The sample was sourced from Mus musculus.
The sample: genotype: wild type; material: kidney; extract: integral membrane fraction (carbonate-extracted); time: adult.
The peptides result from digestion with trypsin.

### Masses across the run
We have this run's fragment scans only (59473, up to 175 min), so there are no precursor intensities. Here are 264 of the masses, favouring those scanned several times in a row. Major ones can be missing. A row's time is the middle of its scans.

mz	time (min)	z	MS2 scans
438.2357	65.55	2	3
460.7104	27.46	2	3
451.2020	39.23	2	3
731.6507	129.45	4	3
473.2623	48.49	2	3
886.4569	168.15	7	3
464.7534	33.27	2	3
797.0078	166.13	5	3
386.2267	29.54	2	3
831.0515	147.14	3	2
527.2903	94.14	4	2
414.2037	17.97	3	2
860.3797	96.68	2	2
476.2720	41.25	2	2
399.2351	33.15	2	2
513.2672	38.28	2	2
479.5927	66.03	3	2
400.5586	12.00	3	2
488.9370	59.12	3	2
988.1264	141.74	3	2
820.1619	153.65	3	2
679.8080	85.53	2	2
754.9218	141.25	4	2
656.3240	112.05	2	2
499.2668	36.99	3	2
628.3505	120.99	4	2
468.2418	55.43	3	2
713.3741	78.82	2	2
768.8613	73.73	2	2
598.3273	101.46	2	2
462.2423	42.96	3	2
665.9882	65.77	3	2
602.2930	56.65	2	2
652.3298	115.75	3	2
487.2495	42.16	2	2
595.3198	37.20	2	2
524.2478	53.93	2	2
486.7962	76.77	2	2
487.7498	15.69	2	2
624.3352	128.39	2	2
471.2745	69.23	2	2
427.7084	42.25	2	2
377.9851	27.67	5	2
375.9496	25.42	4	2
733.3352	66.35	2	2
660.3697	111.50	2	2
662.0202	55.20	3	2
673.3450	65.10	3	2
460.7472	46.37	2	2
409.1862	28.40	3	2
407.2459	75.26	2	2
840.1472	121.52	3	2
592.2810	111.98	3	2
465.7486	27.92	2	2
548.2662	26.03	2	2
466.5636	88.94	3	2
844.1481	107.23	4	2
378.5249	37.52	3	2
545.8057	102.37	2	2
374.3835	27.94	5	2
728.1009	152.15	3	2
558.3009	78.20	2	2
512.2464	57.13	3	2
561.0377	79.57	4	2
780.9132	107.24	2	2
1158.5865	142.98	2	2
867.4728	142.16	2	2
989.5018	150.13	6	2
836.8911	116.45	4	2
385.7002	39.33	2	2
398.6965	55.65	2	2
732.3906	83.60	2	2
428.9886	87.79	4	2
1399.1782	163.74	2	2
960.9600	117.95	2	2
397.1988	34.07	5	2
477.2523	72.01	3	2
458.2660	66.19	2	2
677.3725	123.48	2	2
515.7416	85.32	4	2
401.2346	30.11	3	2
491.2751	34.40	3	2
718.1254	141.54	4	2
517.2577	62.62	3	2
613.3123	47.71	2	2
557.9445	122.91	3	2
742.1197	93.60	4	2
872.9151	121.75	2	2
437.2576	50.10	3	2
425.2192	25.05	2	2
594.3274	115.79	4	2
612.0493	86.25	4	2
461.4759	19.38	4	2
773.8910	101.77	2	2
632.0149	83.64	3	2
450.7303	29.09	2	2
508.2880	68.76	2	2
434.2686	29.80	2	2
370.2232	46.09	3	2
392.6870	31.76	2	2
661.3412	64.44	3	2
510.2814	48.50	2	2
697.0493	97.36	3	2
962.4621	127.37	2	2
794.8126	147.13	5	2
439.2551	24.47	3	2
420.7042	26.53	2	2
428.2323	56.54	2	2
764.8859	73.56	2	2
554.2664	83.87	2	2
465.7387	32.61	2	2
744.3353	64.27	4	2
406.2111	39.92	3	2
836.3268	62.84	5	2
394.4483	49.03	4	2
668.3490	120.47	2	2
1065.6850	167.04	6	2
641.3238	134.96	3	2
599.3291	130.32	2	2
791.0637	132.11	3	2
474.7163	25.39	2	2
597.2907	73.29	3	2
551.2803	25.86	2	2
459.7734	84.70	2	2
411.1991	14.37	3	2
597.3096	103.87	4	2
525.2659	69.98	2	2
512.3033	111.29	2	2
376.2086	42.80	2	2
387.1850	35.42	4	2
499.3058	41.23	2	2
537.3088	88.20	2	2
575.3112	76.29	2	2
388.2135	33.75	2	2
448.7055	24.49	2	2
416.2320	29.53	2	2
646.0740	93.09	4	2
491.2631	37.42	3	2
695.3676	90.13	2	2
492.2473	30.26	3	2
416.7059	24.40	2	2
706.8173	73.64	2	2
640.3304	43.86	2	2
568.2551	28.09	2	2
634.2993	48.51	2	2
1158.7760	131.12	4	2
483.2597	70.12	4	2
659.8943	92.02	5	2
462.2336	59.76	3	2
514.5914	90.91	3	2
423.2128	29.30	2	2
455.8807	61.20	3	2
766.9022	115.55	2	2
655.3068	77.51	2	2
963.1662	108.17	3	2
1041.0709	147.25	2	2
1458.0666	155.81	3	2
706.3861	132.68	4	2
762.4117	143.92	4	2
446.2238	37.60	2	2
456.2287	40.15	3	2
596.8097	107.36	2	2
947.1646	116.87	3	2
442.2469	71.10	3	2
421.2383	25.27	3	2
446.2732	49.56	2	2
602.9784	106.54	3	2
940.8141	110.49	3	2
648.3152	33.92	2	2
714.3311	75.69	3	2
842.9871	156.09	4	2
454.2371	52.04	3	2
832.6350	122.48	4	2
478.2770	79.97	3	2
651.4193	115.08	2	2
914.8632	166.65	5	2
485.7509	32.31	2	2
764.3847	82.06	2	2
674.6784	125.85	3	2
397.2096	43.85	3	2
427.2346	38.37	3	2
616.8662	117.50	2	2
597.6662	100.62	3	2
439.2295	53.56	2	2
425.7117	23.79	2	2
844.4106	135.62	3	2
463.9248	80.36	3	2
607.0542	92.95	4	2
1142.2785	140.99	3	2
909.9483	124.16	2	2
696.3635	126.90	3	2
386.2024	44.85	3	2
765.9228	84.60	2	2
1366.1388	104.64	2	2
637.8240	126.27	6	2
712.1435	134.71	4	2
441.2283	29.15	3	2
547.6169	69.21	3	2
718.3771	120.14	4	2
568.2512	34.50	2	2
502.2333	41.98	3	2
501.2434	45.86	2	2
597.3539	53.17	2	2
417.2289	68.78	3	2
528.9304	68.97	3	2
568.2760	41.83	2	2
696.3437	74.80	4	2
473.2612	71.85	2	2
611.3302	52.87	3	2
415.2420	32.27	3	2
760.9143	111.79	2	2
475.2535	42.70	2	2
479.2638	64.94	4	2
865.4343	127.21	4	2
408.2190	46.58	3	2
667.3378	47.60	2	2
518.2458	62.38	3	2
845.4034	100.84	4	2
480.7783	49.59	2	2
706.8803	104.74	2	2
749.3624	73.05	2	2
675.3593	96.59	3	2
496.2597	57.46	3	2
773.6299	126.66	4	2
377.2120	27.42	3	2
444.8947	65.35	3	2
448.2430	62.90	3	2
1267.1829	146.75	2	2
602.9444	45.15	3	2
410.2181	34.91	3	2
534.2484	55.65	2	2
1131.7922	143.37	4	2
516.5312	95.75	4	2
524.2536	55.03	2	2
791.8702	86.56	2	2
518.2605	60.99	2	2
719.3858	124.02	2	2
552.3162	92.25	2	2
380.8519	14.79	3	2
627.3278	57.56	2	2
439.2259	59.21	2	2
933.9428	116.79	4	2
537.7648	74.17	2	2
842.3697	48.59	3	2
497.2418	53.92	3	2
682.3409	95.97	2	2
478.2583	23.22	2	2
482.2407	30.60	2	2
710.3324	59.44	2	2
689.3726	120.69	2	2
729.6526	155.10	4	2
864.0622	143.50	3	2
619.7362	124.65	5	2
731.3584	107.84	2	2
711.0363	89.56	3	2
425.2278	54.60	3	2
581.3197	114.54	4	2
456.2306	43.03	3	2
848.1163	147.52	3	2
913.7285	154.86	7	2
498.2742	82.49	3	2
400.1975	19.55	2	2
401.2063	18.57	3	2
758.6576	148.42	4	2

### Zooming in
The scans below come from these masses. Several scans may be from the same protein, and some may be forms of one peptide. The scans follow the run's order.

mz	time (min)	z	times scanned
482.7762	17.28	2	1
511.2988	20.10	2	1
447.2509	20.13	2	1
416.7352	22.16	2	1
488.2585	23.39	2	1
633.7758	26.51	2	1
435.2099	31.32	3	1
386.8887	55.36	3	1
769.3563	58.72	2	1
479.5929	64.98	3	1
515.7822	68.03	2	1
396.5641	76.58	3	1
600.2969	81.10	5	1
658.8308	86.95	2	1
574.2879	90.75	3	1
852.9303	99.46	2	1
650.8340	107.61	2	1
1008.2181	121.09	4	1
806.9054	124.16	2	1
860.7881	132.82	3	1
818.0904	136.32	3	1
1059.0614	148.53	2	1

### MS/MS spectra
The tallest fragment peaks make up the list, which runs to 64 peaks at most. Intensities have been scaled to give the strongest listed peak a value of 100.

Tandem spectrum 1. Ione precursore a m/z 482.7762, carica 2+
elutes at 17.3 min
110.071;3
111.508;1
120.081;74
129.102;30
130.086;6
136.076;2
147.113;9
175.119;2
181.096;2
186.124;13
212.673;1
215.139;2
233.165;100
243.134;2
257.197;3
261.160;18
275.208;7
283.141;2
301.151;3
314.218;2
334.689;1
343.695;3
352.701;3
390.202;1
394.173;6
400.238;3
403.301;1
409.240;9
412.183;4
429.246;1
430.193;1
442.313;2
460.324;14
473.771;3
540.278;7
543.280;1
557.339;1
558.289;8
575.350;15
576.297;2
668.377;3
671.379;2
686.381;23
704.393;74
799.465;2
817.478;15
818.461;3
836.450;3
Best candidate: FIEDGKKK
Estimated confidence: 99%
Protein: Cytochrome P450 7B1 (Cyp7b1, Q60991)
Interpreted peaks: 147.113 y1 +K | 275.208 y2 +K | 403.301 y3 +K | 460.324 y4 +G | 575.350 y5 +D | 704.393 y6 +E | 352.701 y6++ | 817.478 y7 +I | 409.240 y7++ | 261.160 b2 +FI | 390.202 b3 +E | 129.102 y1-H2O | 130.086 y1-NH3 | 257.197 y2-H2O | 442.313 y4-H2O | 557.339 y5-H2O | 686.381 y6-H2O | 343.695 y6-H2O++ | 799.465 y7-H2O | 400.238 y7-H2O++ | 233.165 a2 | 473.771 precursor-H2O++ | 186.124 internal-GK | 215.139 internal-IE-CO | 243.134 internal-IE | 301.151 internal-DGK | 314.218 internal-GKK | 429.246 internal-DGKK | 430.193 internal-EDGK | 120.081 F immonium

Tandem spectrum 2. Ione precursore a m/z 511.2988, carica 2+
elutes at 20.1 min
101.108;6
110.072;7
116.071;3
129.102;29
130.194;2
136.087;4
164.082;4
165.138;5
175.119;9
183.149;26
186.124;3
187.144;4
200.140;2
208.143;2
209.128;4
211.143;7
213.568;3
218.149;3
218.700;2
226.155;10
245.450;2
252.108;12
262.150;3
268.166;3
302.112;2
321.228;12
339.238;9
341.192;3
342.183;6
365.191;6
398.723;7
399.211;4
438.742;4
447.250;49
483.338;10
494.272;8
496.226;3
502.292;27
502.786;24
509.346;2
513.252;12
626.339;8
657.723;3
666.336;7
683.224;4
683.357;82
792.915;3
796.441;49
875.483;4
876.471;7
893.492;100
Best candidate: KPIGLNHSR
Estimated confidence: 99%
Protein: Cytochrome P450 7B1 (Cyp7b1, Q60991)
Interpreted peaks: 175.119 y1 +R | 262.150 y2 +S | 399.211 y3 +H | 513.252 y4 +N | 626.339 y5 +L | 683.357 y6 +G | 342.183 y6++ | 796.441 y7 +I | 398.723 y7++ | 893.492 y8 +P | 447.250 y8++ | 226.155 b2 +KP | 339.238 b3 +I | 509.346 b5 +GL | 496.226 y4-NH3 | 666.336 y6-NH3 | 875.483 y8-H2O | 876.471 y8-NH3 | 438.742 y8-NH3++ | 208.143 b2-H2O | 209.128 b2-NH3 | 321.228 b3-H2O | 101.108 a1 | 502.292 precursor-H2O++ | 502.786 precursor-NH3++ | 183.149 internal-PI-CO | 211.143 internal-PI | 252.108 internal-NH | 268.166 internal-PIG | 365.191 internal-LNH | 110.072 H immonium

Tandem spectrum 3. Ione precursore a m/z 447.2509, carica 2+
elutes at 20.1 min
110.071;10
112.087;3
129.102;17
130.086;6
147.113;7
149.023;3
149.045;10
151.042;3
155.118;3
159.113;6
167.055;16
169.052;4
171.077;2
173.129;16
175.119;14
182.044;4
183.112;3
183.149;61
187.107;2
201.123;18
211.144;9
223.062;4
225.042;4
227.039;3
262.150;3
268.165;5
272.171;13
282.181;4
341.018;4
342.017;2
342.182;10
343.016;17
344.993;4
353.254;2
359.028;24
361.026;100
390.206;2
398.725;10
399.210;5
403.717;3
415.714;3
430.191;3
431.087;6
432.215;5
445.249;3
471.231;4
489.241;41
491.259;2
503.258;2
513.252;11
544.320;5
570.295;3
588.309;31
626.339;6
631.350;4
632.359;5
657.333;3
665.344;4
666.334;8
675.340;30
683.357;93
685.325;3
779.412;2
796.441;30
Relative to scan 2, the neutral mass is about 128.10 Da lighter. Shared peaks include scan 2's y2, y3, y4, y5, y6, y6++, y7 and y7++. Moved by the same mass: that scan's b3 to 211.144 (b2 here).
Best candidate: PIGLNHSR
Estimated confidence: 99%
Protein: Cytochrome P450 7B1 (Cyp7b1, Q60991)
Interpreted peaks: 175.119 y1 +R | 262.150 y2 +S | 399.210 y3 +H | 513.252 y4 +N | 626.339 y5 +L | 683.357 y6 +G | 342.182 y6++ | 796.441 y7 +I | 398.725 y7++ | 211.144 b2 +PI | 268.165 b3 +G | 665.344 y6-H2O | 666.334 y6-NH3 | 779.412 y7-NH3 | 183.149 a2 | 110.071 H immonium | 112.087 R-NH3 immonium

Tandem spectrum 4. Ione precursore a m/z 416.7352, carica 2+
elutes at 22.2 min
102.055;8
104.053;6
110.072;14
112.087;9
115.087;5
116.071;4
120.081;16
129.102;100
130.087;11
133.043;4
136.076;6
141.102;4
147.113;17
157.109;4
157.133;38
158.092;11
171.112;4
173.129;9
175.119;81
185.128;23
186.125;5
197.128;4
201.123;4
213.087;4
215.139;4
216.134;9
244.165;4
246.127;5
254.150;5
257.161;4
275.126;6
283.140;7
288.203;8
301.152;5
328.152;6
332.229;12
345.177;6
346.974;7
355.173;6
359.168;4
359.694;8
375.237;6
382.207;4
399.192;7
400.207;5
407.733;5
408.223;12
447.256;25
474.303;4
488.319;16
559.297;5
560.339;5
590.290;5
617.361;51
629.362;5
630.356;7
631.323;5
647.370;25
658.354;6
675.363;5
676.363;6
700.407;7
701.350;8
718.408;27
Best candidate: RSDSLVR
Estimated confidence: 75%
Protein: FHF complex subunit HOOK-interacting protein 1B (Fhip1b, Q3U2I3) (or a close relative), if the peptide is right
Interpreted peaks: 175.119 y1 +R | 474.303 y4 +SLV | 676.363 y6 +SD | 359.168 b3 +RSD | 658.354 b6 +SLV | 157.109 y1-H2O | 158.092 y1-NH3 | 257.161 y2-NH3 | 630.356 a6 | 407.733 precursor-H2O++ | 408.223 precursor-NH3++ | 112.087 R-NH3 immonium

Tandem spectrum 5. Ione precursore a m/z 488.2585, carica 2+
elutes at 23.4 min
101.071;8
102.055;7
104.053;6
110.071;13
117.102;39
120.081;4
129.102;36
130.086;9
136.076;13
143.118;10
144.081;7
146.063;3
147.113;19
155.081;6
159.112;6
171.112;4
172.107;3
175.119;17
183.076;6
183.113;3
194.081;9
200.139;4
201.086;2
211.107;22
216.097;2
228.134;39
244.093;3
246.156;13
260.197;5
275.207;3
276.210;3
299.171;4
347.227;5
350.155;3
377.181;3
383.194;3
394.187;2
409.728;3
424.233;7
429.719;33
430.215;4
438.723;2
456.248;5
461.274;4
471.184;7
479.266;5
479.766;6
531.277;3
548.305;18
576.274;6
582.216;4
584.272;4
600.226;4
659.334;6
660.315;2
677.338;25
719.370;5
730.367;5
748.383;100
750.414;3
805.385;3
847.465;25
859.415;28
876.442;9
Best candidate: VQAESNSIK
Estimated confidence: 99%
Protein: Fibronectin type-III domain-containing protein 3A (Fndc3a, Q8BX90)
Interpreted peaks: 147.113 y1 +K | 260.197 y2 +I | 347.227 y3 +S | 461.274 y4 +N | 548.305 y5 +S | 748.383 y7 +AE | 876.442 y8 +Q | 438.723 y8++ | 228.134 b2 +VQ | 299.171 b3 +A | 129.102 y1-H2O | 130.086 y1-NH3 | 531.277 y5-NH3 | 659.334 y6-H2O | 660.315 y6-NH3 | 730.367 y7-H2O | 859.415 y8-NH3 | 429.719 y8-H2O++ | 430.215 y8-NH3++ | 211.107 b2-NH3 | 200.139 a2 | 183.076 internal-AE-H2O | 201.086 internal-AE | 101.071 Q immonium | 102.055 E immonium

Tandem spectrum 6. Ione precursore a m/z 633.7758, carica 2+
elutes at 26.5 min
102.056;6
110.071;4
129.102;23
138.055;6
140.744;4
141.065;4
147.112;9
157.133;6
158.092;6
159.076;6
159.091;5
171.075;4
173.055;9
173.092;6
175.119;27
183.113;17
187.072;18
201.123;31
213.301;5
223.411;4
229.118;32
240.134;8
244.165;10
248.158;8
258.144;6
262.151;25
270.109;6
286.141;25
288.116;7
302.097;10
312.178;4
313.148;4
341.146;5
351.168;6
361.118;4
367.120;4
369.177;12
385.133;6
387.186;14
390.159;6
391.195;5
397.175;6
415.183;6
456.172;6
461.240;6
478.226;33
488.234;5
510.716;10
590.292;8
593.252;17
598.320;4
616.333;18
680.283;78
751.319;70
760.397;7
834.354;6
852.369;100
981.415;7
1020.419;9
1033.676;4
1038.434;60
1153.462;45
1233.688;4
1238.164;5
Best candidate: LDGETASDSESR
Estimated confidence: 99%
Protein: Phosphatidate cytidylyltransferase 2 (Cds2, Q99L43)
Interpreted peaks: 175.119 y1 +R | 262.151 y2 +S | 391.195 y3 +E | 478.226 y4 +S | 593.252 y5 +D | 680.283 y6 +S | 751.319 y7 +A | 852.369 y8 +T | 981.415 y9 +E | 1038.434 y10 +G | 1153.462 y11 +D | 229.118 b2 +LD | 286.141 b3 +G | 415.183 b4 +E | 158.092 y1-NH3 | 834.354 y8-H2O | 1020.419 y10-H2O | 510.716 y10-H2O++ | 397.175 b4-H2O | 201.123 a2 | 258.144 a3 | 387.186 a4 | 141.065 internal-AS-H2O | 159.076 internal-AS | 173.055 internal-DG | 173.092 internal-TA | 187.072 internal-GE | 270.109 internal-GET-H2O | 288.116 internal-GET | 302.097 internal-DGE | 102.056 E immonium

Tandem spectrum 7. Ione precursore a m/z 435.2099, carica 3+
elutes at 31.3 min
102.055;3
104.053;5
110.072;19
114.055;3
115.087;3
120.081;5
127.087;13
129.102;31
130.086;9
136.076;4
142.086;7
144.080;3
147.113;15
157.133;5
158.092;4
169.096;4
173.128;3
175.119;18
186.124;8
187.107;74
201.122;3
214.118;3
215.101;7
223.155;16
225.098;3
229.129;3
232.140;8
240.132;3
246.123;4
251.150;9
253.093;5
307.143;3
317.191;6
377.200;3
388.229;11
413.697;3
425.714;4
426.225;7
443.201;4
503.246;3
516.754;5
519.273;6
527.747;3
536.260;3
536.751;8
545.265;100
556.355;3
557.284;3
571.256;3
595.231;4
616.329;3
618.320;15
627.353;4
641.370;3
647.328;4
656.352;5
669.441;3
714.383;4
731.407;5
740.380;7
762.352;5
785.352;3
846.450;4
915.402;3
Best candidate: DVGNRDQMAAAR
Estimated confidence: 99%
Protein: Catenin alpha-1 (Ctnna1, P26231)
Interpreted peaks: 175.119 y1 +R | 317.191 y3 +AA | 388.229 y4 +A | 519.273 y5 +M | 647.328 y6 +Q | 762.352 y7 +D | 516.754 y9++ +NR | 545.265 y10++ +G | 215.101 b2 +DV | 785.352 b7 | 158.092 y1-NH3 | 229.129 y2-NH3 | 536.260 y10-H2O++ | 536.751 y10-NH3++ | 187.107 a2 | 214.118 internal-AAA | 443.201 internal-GNRD | 104.053 M immonium

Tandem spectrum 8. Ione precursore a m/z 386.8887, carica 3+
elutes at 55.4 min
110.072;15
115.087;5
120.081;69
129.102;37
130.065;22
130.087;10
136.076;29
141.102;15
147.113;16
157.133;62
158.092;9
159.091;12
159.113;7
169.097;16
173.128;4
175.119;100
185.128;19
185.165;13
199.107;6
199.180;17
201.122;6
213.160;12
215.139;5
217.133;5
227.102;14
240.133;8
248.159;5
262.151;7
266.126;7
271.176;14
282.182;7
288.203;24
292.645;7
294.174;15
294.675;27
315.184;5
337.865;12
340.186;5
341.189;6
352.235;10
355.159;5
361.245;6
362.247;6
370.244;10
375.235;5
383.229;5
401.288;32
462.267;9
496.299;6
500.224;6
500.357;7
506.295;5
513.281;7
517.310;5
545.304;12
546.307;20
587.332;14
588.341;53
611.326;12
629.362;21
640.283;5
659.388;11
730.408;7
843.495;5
Best candidate: FPALTPEQKK
Estimated confidence: 90%
Protein: Fructose-bisphosphate aldolase B (Aldob, Q91Y97)
Interpreted peaks: 147.113 y1 +K | 629.362 y5 | 315.184 y5++ | 730.408 y6 +T | 843.495 y7 +L | 506.295 y9++ +PA | 337.865 y9+++ | 129.102 y1-H2O | 130.087 y1-NH3 | 217.133 a2 | 120.081 F immonium

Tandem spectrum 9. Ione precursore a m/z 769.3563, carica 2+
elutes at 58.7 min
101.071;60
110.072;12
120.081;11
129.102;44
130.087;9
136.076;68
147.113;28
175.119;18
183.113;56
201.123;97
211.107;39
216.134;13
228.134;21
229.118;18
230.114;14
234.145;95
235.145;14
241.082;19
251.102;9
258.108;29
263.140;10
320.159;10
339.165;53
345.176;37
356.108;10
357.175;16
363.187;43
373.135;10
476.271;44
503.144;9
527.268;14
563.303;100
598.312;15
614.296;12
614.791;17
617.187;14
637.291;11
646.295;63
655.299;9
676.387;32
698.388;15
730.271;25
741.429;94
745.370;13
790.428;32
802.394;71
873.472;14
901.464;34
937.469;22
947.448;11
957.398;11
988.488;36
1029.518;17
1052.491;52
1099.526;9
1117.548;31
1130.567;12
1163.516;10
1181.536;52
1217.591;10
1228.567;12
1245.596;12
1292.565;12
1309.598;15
Best candidate: EVQEDM[Oxidation]NLSLESK
Estimated confidence: 99%
Protein: Cytochrome P450 7B1 (Cyp7b1, Q60991)
Interpreted peaks: 147.113 y1 +K | 234.145 y2 +S | 363.187 y3 +E | 476.271 y4 +L | 563.303 y5 +S | 676.387 y6 +L | 790.428 y7 +N | 937.469 y8 +M[Oxidation] | 1052.491 y9 +D | 1181.536 y10 +E | 1309.598 y11 +Q | 655.299 y11++ | 229.118 b2 +EV | 357.175 b3 +Q | 129.102 y1-H2O | 130.087 y1-NH3 | 216.134 y2-H2O | 345.176 y3-H2O | 873.472 y8-CH4SO | 988.488 y9-CH4SO | 1163.516 y10-H2O | 1245.596 y11-CH4SO | 1292.565 y11-NH3 | 646.295 y11-H2O++ | 211.107 b2-H2O | 339.165 b3-H2O | 730.271 b6-H2O | 957.398 b8-H2O | 201.123 a2 | 228.134 internal-VQ | 230.114 internal-QE-CO | 258.108 internal-QE | 373.135 internal-QED | 101.071 Q immonium | 235.145 y2 isotope

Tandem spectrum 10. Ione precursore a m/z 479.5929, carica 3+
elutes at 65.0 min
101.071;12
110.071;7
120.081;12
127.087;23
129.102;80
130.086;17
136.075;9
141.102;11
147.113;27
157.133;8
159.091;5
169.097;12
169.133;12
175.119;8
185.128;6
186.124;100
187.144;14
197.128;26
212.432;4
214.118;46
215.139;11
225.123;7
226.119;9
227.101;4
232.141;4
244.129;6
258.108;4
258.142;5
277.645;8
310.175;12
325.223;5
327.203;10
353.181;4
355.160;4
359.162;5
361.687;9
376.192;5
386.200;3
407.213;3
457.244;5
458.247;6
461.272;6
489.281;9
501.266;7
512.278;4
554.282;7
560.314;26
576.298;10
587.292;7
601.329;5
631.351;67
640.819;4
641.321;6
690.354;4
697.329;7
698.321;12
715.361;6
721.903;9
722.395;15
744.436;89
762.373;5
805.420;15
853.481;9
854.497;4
Best candidate: [Acetyl]-AHRFPALTPEQK
Estimated confidence: 90%
Protein: Fructose-bisphosphate aldolase B (Aldob, Q91Y97)
Interpreted peaks: 147.113 y1 +K | 501.266 y4 +PEQ | 407.213 b3 +[Acetyl]-AHR | 554.282 b4 +F | 277.645 b4++ | 361.687 b6++ +PA | 129.102 y1-H2O | 130.086 y1-NH3 | 258.142 y2-NH3 | 386.200 y3-H2O | 353.181 b6-NH3++ | 101.071 Q immonium | 110.071 H immonium | 120.081 F immonium

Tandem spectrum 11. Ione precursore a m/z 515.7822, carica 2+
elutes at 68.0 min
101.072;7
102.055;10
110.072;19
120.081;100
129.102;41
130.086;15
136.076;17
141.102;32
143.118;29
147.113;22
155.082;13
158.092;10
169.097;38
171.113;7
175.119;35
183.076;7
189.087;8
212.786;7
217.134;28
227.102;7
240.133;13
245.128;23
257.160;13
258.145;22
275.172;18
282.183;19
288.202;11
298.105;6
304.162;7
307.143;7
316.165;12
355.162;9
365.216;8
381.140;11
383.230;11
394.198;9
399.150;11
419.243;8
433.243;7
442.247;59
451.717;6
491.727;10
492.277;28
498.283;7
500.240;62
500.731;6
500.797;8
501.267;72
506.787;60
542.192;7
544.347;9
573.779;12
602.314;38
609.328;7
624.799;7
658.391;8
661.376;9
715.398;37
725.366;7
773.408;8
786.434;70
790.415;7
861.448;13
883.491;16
Against scan 8, the neutral mass is about 128.09 Da lighter. Shared peaks include that scan's y1. Shifted by that mass, divided by the ion's charge: that scan's y5 to 501.267 (y4 here), y6 to 602.314 (y5 here), y7 to 715.398 (y6 here), y9++ to 442.247 (y8++ here).
Best candidate: FPALTPEQK
Estimated confidence: 99%
Protein: Fructose-bisphosphate aldolase B (Aldob, Q91Y97)
Interpreted peaks: 147.113 y1 +K | 275.172 y2 +Q | 501.267 y4 +PE | 602.314 y5 +T | 715.398 y6 +L | 786.434 y7 +A | 883.491 y8 +P | 442.247 y8++ | 245.128 b2 +FP | 316.165 b3 +A | 129.102 y1-H2O | 130.086 y1-NH3 | 257.160 y2-H2O | 258.145 y2-NH3 | 433.243 y8-H2O++ | 217.134 a2 | 141.102 internal-PA-CO | 169.097 internal-PA | 227.102 internal-PE | 282.183 internal-PAL | 355.162 internal-PEQ | 383.230 internal-PALT | 609.328 internal-PALTPE | 101.072 Q immonium | 102.055 E immonium | 120.081 F immonium

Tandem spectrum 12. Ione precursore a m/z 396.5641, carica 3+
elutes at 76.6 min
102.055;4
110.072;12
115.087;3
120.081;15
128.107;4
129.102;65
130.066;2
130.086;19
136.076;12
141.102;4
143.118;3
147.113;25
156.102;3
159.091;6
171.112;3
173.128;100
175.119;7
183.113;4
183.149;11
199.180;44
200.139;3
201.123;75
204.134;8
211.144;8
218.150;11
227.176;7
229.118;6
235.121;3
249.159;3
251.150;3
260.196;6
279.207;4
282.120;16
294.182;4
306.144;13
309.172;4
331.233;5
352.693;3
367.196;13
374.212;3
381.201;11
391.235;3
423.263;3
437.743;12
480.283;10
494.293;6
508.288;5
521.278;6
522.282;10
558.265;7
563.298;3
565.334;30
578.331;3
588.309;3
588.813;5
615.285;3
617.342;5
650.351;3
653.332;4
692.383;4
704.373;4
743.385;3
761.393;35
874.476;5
Best candidate: SLLIGSHIYGK
Estimated confidence: 99%
Protein: ATP-sensitive inward rectifier potassium channel 1 (Kcnj1, O88335)
Interpreted peaks: 147.113 y1 +K | 204.134 y2 +G | 367.196 y3 +Y | 480.283 y4 +I | 617.342 y5 +H | 309.172 y5++ | 704.373 y6 +S | 352.693 y6++ | 761.393 y7 +G | 381.201 y7++ | 874.476 y8 +I | 437.743 y8++ | 201.123 b2 +SL | 129.102 y1-H2O | 130.086 y1-NH3 | 743.385 y7-H2O | 183.113 b2-H2O | 173.128 a2 | 143.118 internal-IG-CO | 171.112 internal-IG | 199.180 internal-LL-CO | 227.176 internal-LL | 251.150 internal-HI | 282.120 internal-GSH | 110.072 H immonium | 136.076 Y immonium

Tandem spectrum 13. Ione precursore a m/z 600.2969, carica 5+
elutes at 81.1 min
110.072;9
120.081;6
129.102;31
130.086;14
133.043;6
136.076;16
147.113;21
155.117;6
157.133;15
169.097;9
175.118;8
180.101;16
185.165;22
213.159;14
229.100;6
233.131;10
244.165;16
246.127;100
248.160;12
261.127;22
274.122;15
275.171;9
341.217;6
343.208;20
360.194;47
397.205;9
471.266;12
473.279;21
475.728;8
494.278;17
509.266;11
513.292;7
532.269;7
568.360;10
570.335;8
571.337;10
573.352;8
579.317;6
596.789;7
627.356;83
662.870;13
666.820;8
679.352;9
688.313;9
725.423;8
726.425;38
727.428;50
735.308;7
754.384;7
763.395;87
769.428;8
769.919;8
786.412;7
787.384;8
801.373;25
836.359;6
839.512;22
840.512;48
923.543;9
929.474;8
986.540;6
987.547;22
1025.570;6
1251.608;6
Best candidate: ALNDHHVYLEGTLLKPNM[Oxidation]VTAGHAC[Trioxidation]TK
Estimated confidence: 30%
Protein: Fructose-bisphosphate aldolase B (Aldob, Q91Y97), if the peptide is right
Interpreted peaks: 147.113 y1 +K | 248.160 y2 +T | 735.308 y7 | 836.359 y8 +T | 688.313 b6 | 787.384 b7 +V | 475.728 b8++ +Y | 532.269 b9++ +L | 596.789 b10++ +E | 129.102 y1-H2O | 130.086 y1-NH3 | 666.820 b12-H2O++ | 157.133 a2 | 110.072 H immonium | 136.076 Y immonium

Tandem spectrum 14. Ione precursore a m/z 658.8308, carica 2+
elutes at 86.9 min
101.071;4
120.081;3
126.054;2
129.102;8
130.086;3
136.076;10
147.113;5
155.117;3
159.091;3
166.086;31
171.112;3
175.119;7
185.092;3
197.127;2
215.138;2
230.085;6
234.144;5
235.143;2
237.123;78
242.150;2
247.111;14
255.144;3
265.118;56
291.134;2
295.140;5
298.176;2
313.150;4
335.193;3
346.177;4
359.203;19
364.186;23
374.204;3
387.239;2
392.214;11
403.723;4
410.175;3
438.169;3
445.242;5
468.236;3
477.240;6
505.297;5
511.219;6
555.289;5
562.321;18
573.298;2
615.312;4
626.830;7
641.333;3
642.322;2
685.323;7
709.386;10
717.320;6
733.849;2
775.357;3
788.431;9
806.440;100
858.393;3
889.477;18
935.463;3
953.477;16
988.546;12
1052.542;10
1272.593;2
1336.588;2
Best candidate: TYVM[Oxidation]PFGLGTSK
Estimated confidence: 99%
Protein: Cytochrome P450 7B1 (Cyp7b1, Q60991)
Interpreted peaks: 147.113 y1 +K | 234.144 y2 +S | 335.193 y3 +T | 392.214 y4 +G | 505.297 y5 +L | 562.321 y6 +G | 709.386 y7 +F | 806.440 y8 +P | 403.723 y8++ | 953.477 y9 +M[Oxidation] | 477.240 y9++ | 1052.542 y10 +V | 265.118 b2 +TY | 364.186 b3 +V | 511.219 b4 +M[Oxidation] | 129.102 y1-H2O | 130.086 y1-NH3 | 374.204 y4-H2O | 788.431 y8-H2O | 889.477 y9-CH4SO | 935.463 y9-H2O | 445.242 y9-CH4SO++ | 468.236 y9-H2O++ | 988.546 y10-CH4SO | 247.111 b2-H2O | 346.177 b3-H2O | 237.123 a2 | 626.830 precursor-CH4SO++ | 171.112 internal-GL | 410.175 internal-YVM[Oxidation] | 573.298 internal-PFGLGT | 120.081 F immonium | 136.076 Y immonium

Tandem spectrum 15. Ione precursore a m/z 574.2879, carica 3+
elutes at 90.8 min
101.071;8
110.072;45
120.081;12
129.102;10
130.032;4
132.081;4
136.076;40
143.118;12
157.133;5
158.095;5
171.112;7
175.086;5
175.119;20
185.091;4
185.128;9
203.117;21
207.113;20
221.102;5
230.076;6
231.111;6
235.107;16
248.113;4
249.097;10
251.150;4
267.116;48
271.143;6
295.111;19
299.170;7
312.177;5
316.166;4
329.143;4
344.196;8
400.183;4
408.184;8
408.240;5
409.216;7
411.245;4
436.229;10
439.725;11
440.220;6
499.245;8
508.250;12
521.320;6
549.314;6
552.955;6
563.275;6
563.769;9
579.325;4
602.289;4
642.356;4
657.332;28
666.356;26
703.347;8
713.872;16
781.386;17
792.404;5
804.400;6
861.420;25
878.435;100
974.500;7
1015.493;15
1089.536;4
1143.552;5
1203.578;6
Best candidate: M[Oxidation]FLGIQHPDSAVSFR
Estimated confidence: 99%
Protein: Cytochrome P450 7B1 (Cyp7b1, Q60991)
Interpreted peaks: 175.119 y1 +R | 409.216 y3 +SF | 579.325 y5 +AV | 666.356 y6 +S | 781.386 y7 +D | 878.435 y8 +P | 439.725 y8++ | 1015.493 y9 +H | 508.250 y9++ | 1143.552 y10 +Q | 657.332 y12++ +GI | 713.872 y13++ +L | 295.111 b2 +M[Oxidation]F | 158.095 y1-NH3 | 499.245 y9-H2O++ | 563.275 y10-H2O++ | 563.769 y10-NH3++ | 231.111 b2-CH4SO | 344.196 b3-CH4SO | 642.356 b6-CH4SO | 267.116 a2 | 552.955 precursor-CH4SO+++ | 143.118 internal-LG-CO | 171.112 internal-LG | 207.113 internal-SF-CO | 235.107 internal-SF | 299.170 internal-GIQ | 436.229 internal-GIQH | 101.071 Q immonium | 110.072 H immonium | 120.081 F immonium

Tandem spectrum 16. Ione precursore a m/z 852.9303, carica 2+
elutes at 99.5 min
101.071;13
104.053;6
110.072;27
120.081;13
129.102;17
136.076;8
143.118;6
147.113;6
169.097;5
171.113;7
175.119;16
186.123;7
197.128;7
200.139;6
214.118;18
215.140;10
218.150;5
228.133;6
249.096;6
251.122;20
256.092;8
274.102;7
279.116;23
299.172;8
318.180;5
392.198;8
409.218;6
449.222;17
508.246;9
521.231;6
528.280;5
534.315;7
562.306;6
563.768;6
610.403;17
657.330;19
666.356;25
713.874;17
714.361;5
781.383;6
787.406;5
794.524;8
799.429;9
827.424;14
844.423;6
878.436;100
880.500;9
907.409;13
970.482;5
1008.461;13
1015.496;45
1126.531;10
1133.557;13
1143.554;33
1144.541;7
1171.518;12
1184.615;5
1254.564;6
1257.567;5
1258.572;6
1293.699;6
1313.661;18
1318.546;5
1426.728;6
Compared with scan 15, this peptide measures about 16.00 Da lighter. Shared peaks include that scan's y6, y7, y8, y9, y9++, y10, y12++ and y13++. Moved by the same mass: scan 15's b2 to 279.116.
Best candidate: MFLGIQHPDSAVSFR
Estimated confidence: 99%
Protein: Cytochrome P450 7B1 (Cyp7b1, Q60991)
Interpreted peaks: 175.119 y1 +R | 409.218 y3 +SF | 666.356 y6 +SAV | 781.383 y7 +D | 878.436 y8 +P | 1015.496 y9 +H | 508.246 y9++ | 1143.554 y10 +Q | 1313.661 y12 +GI | 657.330 y12++ | 1426.728 y13 +L | 713.874 y13++ | 787.406 y14++ +F | 279.116 b2 +MF | 392.198 b3 +L | 449.222 b4 +G | 562.306 b5 +I | 827.424 b7 +QH | 1126.531 b10 +PDS | 563.768 b10++ | 251.122 a2 | 799.429 a7 | 844.423 precursor-NH3++ | 143.118 internal-LG-CO | 171.113 internal-LG | 256.092 internal-DSA-H2O | 274.102 internal-DSA | 299.172 internal-GIQ | 318.180 internal-FLG | 101.071 Q immonium | 104.053 M immonium | 110.072 H immonium | 120.081 F immonium

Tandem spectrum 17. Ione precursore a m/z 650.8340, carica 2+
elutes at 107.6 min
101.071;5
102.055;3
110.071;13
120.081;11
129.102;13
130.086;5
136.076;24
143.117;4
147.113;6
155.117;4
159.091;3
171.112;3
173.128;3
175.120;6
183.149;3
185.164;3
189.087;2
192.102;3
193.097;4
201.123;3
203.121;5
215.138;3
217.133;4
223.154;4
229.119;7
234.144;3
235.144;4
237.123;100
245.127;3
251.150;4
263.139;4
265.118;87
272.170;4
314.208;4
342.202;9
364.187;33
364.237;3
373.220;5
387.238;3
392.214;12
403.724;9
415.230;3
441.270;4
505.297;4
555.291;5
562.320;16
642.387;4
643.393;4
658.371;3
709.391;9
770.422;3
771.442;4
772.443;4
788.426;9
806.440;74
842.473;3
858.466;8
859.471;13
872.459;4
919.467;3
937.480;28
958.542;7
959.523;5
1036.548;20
Relative to scan 14, the neutral mass is about 15.99 Da lighter. The peaks in common include scan 14's y1, y2, y4, y5, y6, y7, y8 and y8++. Shifted by that mass: that scan's y9 to 937.480, y10 to 1036.548.
Best candidate: TYVMPFGLGTSK
Estimated confidence: 99%
Protein: Cytochrome P450 7B1 (Cyp7b1, Q60991)
Interpreted peaks: 147.113 y1 +K | 234.144 y2 +S | 392.214 y4 +GT | 505.297 y5 +L | 562.320 y6 +G | 709.391 y7 +F | 806.440 y8 +P | 403.724 y8++ | 937.480 y9 +M | 1036.548 y10 +V | 265.118 b2 +TY | 364.187 b3 +V | 129.102 y1-H2O | 130.086 y1-NH3 | 788.426 y8-H2O | 919.467 y9-H2O | 237.123 a2 | 143.117 internal-GL-CO | 171.112 internal-GL | 189.087 internal-TS | 217.133 internal-PF-CO | 235.144 internal-YV-CO | 245.127 internal-PF | 263.139 internal-YV | 415.230 internal-PFGL | 120.081 F immonium | 136.076 Y immonium

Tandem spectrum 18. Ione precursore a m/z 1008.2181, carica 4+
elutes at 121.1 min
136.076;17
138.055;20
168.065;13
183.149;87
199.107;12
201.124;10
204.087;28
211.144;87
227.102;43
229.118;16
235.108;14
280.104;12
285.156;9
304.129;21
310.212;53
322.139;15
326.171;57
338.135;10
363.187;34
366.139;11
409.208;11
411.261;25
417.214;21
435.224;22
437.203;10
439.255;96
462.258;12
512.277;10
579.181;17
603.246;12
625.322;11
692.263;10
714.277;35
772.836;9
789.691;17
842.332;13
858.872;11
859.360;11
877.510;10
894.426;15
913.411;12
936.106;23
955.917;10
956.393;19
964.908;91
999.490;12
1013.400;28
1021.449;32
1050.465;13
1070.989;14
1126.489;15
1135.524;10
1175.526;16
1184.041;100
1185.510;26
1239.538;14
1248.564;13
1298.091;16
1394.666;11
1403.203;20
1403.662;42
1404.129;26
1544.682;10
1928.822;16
Best candidate: YASIC[Trioxidation]QQNGLVPIVEPEVLPDGDHDLEHC[Carbamidomethyl]QYVSEK
Estimated confidence: 85%
Protein: Fructose-bisphosphate aldolase B (Aldob, Q91Y97)
Interpreted peaks: 363.187 y3 +SEK | 462.258 y4 +V | 625.322 y5 +Y | 913.411 y7 +C[Carbamidomethyl]Q | 1050.465 y8 +H | 1544.682 y12 | 772.836 y12++ | 858.872 y14++ +GD | 1928.822 y16 +PD | 964.908 y16++ | 1021.449 y17++ +L | 1070.989 y18++ +V | 1135.524 y19++ +E | 1184.041 y20++ +P | 789.691 y20+++ | 1248.564 y21++ +E | 1298.091 y22++ +V | 235.108 b2 +YA | 322.139 b3 +S | 435.224 b4 +I | 714.277 b6 +C[Trioxidation]Q | 842.332 b7 +Q | 956.393 b8 +N | 1013.400 b9 +G | 1126.489 b10 +L | 955.917 y16-H2O++ | 1175.526 y20-NH3++ | 1239.538 y21-H2O++ | 1394.666 y24-NH3++ | 304.129 b3-H2O | 417.214 b4-H2O | 183.149 internal-PI-CO | 199.107 internal-EP-CO | 201.124 internal-SI | 211.144 internal-PI | 227.102 internal-EP | 229.118 internal-VE | 285.156 internal-NGL | 310.212 internal-LVP | 326.171 internal-VEP | 439.255 internal-PIVE | 136.076 Y immonium

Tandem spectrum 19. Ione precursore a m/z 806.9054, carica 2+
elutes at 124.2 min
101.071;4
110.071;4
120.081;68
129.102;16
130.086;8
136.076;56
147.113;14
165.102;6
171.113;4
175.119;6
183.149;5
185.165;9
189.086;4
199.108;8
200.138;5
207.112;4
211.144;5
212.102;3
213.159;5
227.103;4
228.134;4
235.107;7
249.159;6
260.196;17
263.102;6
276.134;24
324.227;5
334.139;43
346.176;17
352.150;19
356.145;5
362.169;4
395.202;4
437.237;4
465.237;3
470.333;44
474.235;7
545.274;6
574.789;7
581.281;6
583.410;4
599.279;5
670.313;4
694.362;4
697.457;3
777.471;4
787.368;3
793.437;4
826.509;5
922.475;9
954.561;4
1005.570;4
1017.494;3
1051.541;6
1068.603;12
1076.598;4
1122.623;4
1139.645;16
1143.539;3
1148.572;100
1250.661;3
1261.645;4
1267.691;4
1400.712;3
Best candidate: TSYIPEEVLWGYR
Estimated confidence: 99%
Protein: ATP-sensitive inward rectifier potassium channel 1 (Kcnj1, O88335)
Interpreted peaks: 175.119 y1 +R | 395.202 y3 +GY | 581.281 y4 +W | 694.362 y5 +L | 793.437 y6 +V | 922.475 y7 +E | 1148.572 y9 +PE | 574.789 y9++ | 1261.645 y10 +I | 189.086 b2 +TS | 352.150 b3 +Y | 465.237 b4 +I | 334.139 b3-H2O | 437.237 a4 | 356.145 internal-PEE | 136.076 Y immonium

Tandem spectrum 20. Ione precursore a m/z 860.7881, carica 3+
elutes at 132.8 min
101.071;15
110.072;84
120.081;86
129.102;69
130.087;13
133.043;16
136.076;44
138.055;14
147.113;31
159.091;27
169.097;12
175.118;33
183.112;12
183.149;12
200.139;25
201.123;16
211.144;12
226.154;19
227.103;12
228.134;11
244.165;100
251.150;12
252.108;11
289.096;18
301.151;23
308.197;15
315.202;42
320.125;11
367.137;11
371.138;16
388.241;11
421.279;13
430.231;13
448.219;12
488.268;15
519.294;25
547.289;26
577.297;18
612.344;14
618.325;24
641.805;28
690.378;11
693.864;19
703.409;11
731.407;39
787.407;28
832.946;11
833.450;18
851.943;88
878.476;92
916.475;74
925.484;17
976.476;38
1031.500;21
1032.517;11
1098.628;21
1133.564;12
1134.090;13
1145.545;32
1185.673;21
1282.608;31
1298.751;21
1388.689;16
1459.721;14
Best candidate: KGDFVALFPPLIHNDPEIFDAPK
Estimated confidence: 99%
Protein: Cytochrome P450 7B1 (Cyp7b1, Q60991)
Interpreted peaks: 147.113 y1 +K | 244.165 y2 +P | 315.202 y3 +A | 430.231 y4 +D | 577.297 y5 +F | 690.378 y6 +I | 916.475 y8 +PE | 1031.500 y9 +D | 1145.545 y10 +N | 1282.608 y11 +H | 641.805 y11++ | 851.943 y15++ | 925.484 y16++ +F | 301.151 b3 +KGD | 448.219 b4 +F | 547.289 b5 +V | 618.325 b6 +A | 731.407 b7 +L | 878.476 b8 +F | 488.268 b9++ +P | 1185.673 b11 +PL | 1298.751 b12 +I | 832.946 b15++ +HND | 129.102 y1-H2O | 130.087 y1-NH3 | 226.154 y2-H2O | 169.097 b2-NH3 | 519.294 a5 | 703.409 a7 | 183.149 internal-PL-CO | 211.144 internal-PL | 227.103 internal-PE | 251.150 internal-IH | 252.108 internal-HN | 308.197 internal-PPL | 320.125 internal-GDF | 367.137 internal-HND | 421.279 internal-PPLI | 110.072 H immonium | 120.081 F immonium | 833.450 b15++ isotope

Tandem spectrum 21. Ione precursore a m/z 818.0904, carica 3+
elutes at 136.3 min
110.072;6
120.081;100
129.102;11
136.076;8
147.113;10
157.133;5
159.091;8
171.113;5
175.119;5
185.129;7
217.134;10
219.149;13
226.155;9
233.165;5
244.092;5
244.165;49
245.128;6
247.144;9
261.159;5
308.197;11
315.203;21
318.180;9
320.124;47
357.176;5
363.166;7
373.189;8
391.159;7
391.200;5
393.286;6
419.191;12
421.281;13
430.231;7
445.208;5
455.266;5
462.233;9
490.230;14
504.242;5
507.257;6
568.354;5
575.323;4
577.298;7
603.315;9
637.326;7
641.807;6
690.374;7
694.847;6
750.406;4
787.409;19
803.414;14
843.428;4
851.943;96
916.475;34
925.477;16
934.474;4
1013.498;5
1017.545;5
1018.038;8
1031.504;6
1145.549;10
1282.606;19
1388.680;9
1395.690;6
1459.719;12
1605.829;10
Relative to scan 20, this peptide measures about 128.09 Da lighter. The peaks in common include that scan's y5, y8, y9, y10, y11, y11++, y15++ and y16++. Shifted by that mass: that scan's b4 to 320.124 (b3 here), b5 to 419.191 (b4 here), b6 to 490.230 (b5 here), b7 to 603.315 (b6 here).
Best candidate: GDFVALFPPLIHNDPEIFDAPK
Estimated confidence: 99%
Protein: Cytochrome P450 7B1 (Cyp7b1, Q60991)
Interpreted peaks: 147.113 y1 +K | 244.165 y2 +P | 315.203 y3 +A | 430.231 y4 +D | 577.298 y5 +F | 916.475 y8 +PEI | 1031.504 y9 +D | 1145.549 y10 +N | 1282.606 y11 +H | 641.807 y11++ | 1395.690 y12 +I | 1605.829 y14 +PL | 803.414 y14++ | 851.943 y15++ +P | 925.477 y16++ +F | 1017.545 y18++ +AL | 320.124 b3 +GDF | 419.191 b4 +V | 490.230 b5 +A | 603.315 b6 +L | 129.102 y1-H2O | 226.155 y2-H2O | 1013.498 y9-H2O | 843.428 y15-NH3++ | 391.200 a4 | 462.233 a5 | 157.133 internal-AL-CO | 171.113 internal-VA | 185.129 internal-AL | 217.134 internal-FP-CO | 219.149 internal-FV-CO | 233.165 internal-LF-CO | 245.128 internal-FP | 247.144 internal-FV | 261.159 internal-LF | 308.197 internal-PPL | 318.180 internal-FVA | 421.281 internal-PPLI | 455.266 internal-LFPP | 110.072 H immonium | 120.081 F immonium | 1018.038 y18++ isotope

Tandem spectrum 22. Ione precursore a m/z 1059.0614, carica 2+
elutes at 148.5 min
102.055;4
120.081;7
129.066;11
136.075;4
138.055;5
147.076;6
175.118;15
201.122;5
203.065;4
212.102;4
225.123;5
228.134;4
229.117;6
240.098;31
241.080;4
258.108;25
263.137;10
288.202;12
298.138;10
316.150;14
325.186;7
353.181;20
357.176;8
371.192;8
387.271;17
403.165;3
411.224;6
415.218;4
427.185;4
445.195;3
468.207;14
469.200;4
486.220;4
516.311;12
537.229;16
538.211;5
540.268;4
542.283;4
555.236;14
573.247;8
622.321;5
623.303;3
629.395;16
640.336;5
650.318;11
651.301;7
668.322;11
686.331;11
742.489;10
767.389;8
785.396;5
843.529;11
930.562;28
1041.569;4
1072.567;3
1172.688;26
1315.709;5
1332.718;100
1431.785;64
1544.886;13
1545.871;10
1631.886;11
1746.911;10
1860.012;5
Best candidate: EQLDSLVC[Carbamidomethyl]LESTILEVLR
Estimated confidence: 99%
Protein: Cytochrome P450 7B1 (Cyp7b1, Q60991)
Interpreted peaks: 175.118 y1 +R | 288.202 y2 +L | 387.271 y3 +V | 516.311 y4 +E | 629.395 y5 +L | 742.489 y6 +I | 843.529 y7 +T | 930.562 y8 +S | 1172.688 y10 +LE | 1332.718 y11 +C[Carbamidomethyl] | 1431.785 y12 +V | 1544.886 y13 +L | 1631.886 y14 +S | 1746.911 y15 +D | 1860.012 y16 +L | 258.108 b2 +EQ | 371.192 b3 +L | 486.220 b4 +D | 573.247 b5 +S | 686.331 b6 +L | 785.396 b7 +V | 240.098 b2-H2O | 241.080 b2-NH3 | 353.181 b3-H2O | 468.207 b4-H2O | 555.236 b5-H2O | 668.322 b6-H2O | 767.389 b7-H2O | 102.055 a1 | 201.122 internal-SL | 203.065 internal-DS | 229.117 internal-LD | 298.138 internal-LDS-H2O | 316.150 internal-LDS | 357.176 internal-QLD | 403.165 internal-C[Carbamidomethyl]LE | 415.218 internal-DSLV

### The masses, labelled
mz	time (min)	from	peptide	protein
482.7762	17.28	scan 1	FIEDGKKK	Cyp7b1
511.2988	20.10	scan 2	KPIGLNHSR	Cyp7b1
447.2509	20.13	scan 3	PIGLNHSR	Cyp7b1
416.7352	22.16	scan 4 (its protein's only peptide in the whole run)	RSDSLVR (uncertain)	Fhip1b (or a close relative), if the peptide is right (rests on one peptide)
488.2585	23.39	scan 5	VQAESNSIK	Fndc3a
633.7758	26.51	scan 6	LDGETASDSESR	Cds2
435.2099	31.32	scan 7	DVGNRDQMAAAR	Ctnna1
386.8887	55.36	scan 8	FPALTPEQKK	Aldob
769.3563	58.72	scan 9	EVQEDM[Oxidation]NLSLESK	Cyp7b1
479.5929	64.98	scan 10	[Acetyl]-AHRFPALTPEQK	Aldob
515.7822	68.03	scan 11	FPALTPEQK	Aldob
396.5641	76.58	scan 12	SLLIGSHIYGK	Kcnj1
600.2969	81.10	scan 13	ALNDHHVYLEGTLLKPNM[Oxidation]VTAGHAC[Trioxidation]TK (only a guess)	Aldob, if the peptide is right
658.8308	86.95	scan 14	TYVM[Oxidation]PFGLGTSK	Cyp7b1
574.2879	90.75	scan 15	M[Oxidation]FLGIQHPDSAVSFR	Cyp7b1
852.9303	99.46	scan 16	MFLGIQHPDSAVSFR	Cyp7b1
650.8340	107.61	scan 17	TYVMPFGLGTSK	Cyp7b1
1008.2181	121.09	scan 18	YASIC[Trioxidation]QQNGLVPIVEPEVLPDGDHDLEHC[Carbamidomethyl]QYVSEK	Aldob
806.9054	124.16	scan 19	TSYIPEEVLWGYR	Kcnj1
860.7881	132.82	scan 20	KGDFVALFPPLIHNDPEIFDAPK	Cyp7b1
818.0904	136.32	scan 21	GDFVALFPPLIHNDPEIFDAPK	Cyp7b1
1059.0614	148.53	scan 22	EQLDSLVC[Carbamidomethyl]LESTILEVLR	Cyp7b1

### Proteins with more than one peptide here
- Scans 1, 2, 3, 9, 14, 15, 16, 17, 20, 21 and 22: 9 peptides of Cytochrome P450 7B1 (Cyp7b1, Q60991). These scans cover residues 342-359, 369-381, 387-409, 416-423, 435-446 and 476-499 of its 507 residues.
- Scans 8, 10, 11 and 18: 4 peptides of Fructose-bisphosphate aldolase B (Aldob, Q91Y97). These scans cover residues 2-14 and 174-208 of its 364 residues. Scan 13 may belong here too.
- Scans 12 and 19: 2 peptides of ATP-sensitive inward rectifier potassium channel 1 (Kcnj1, O88335). These scans cover residues 200-210 and 293-305 of its 372 residues.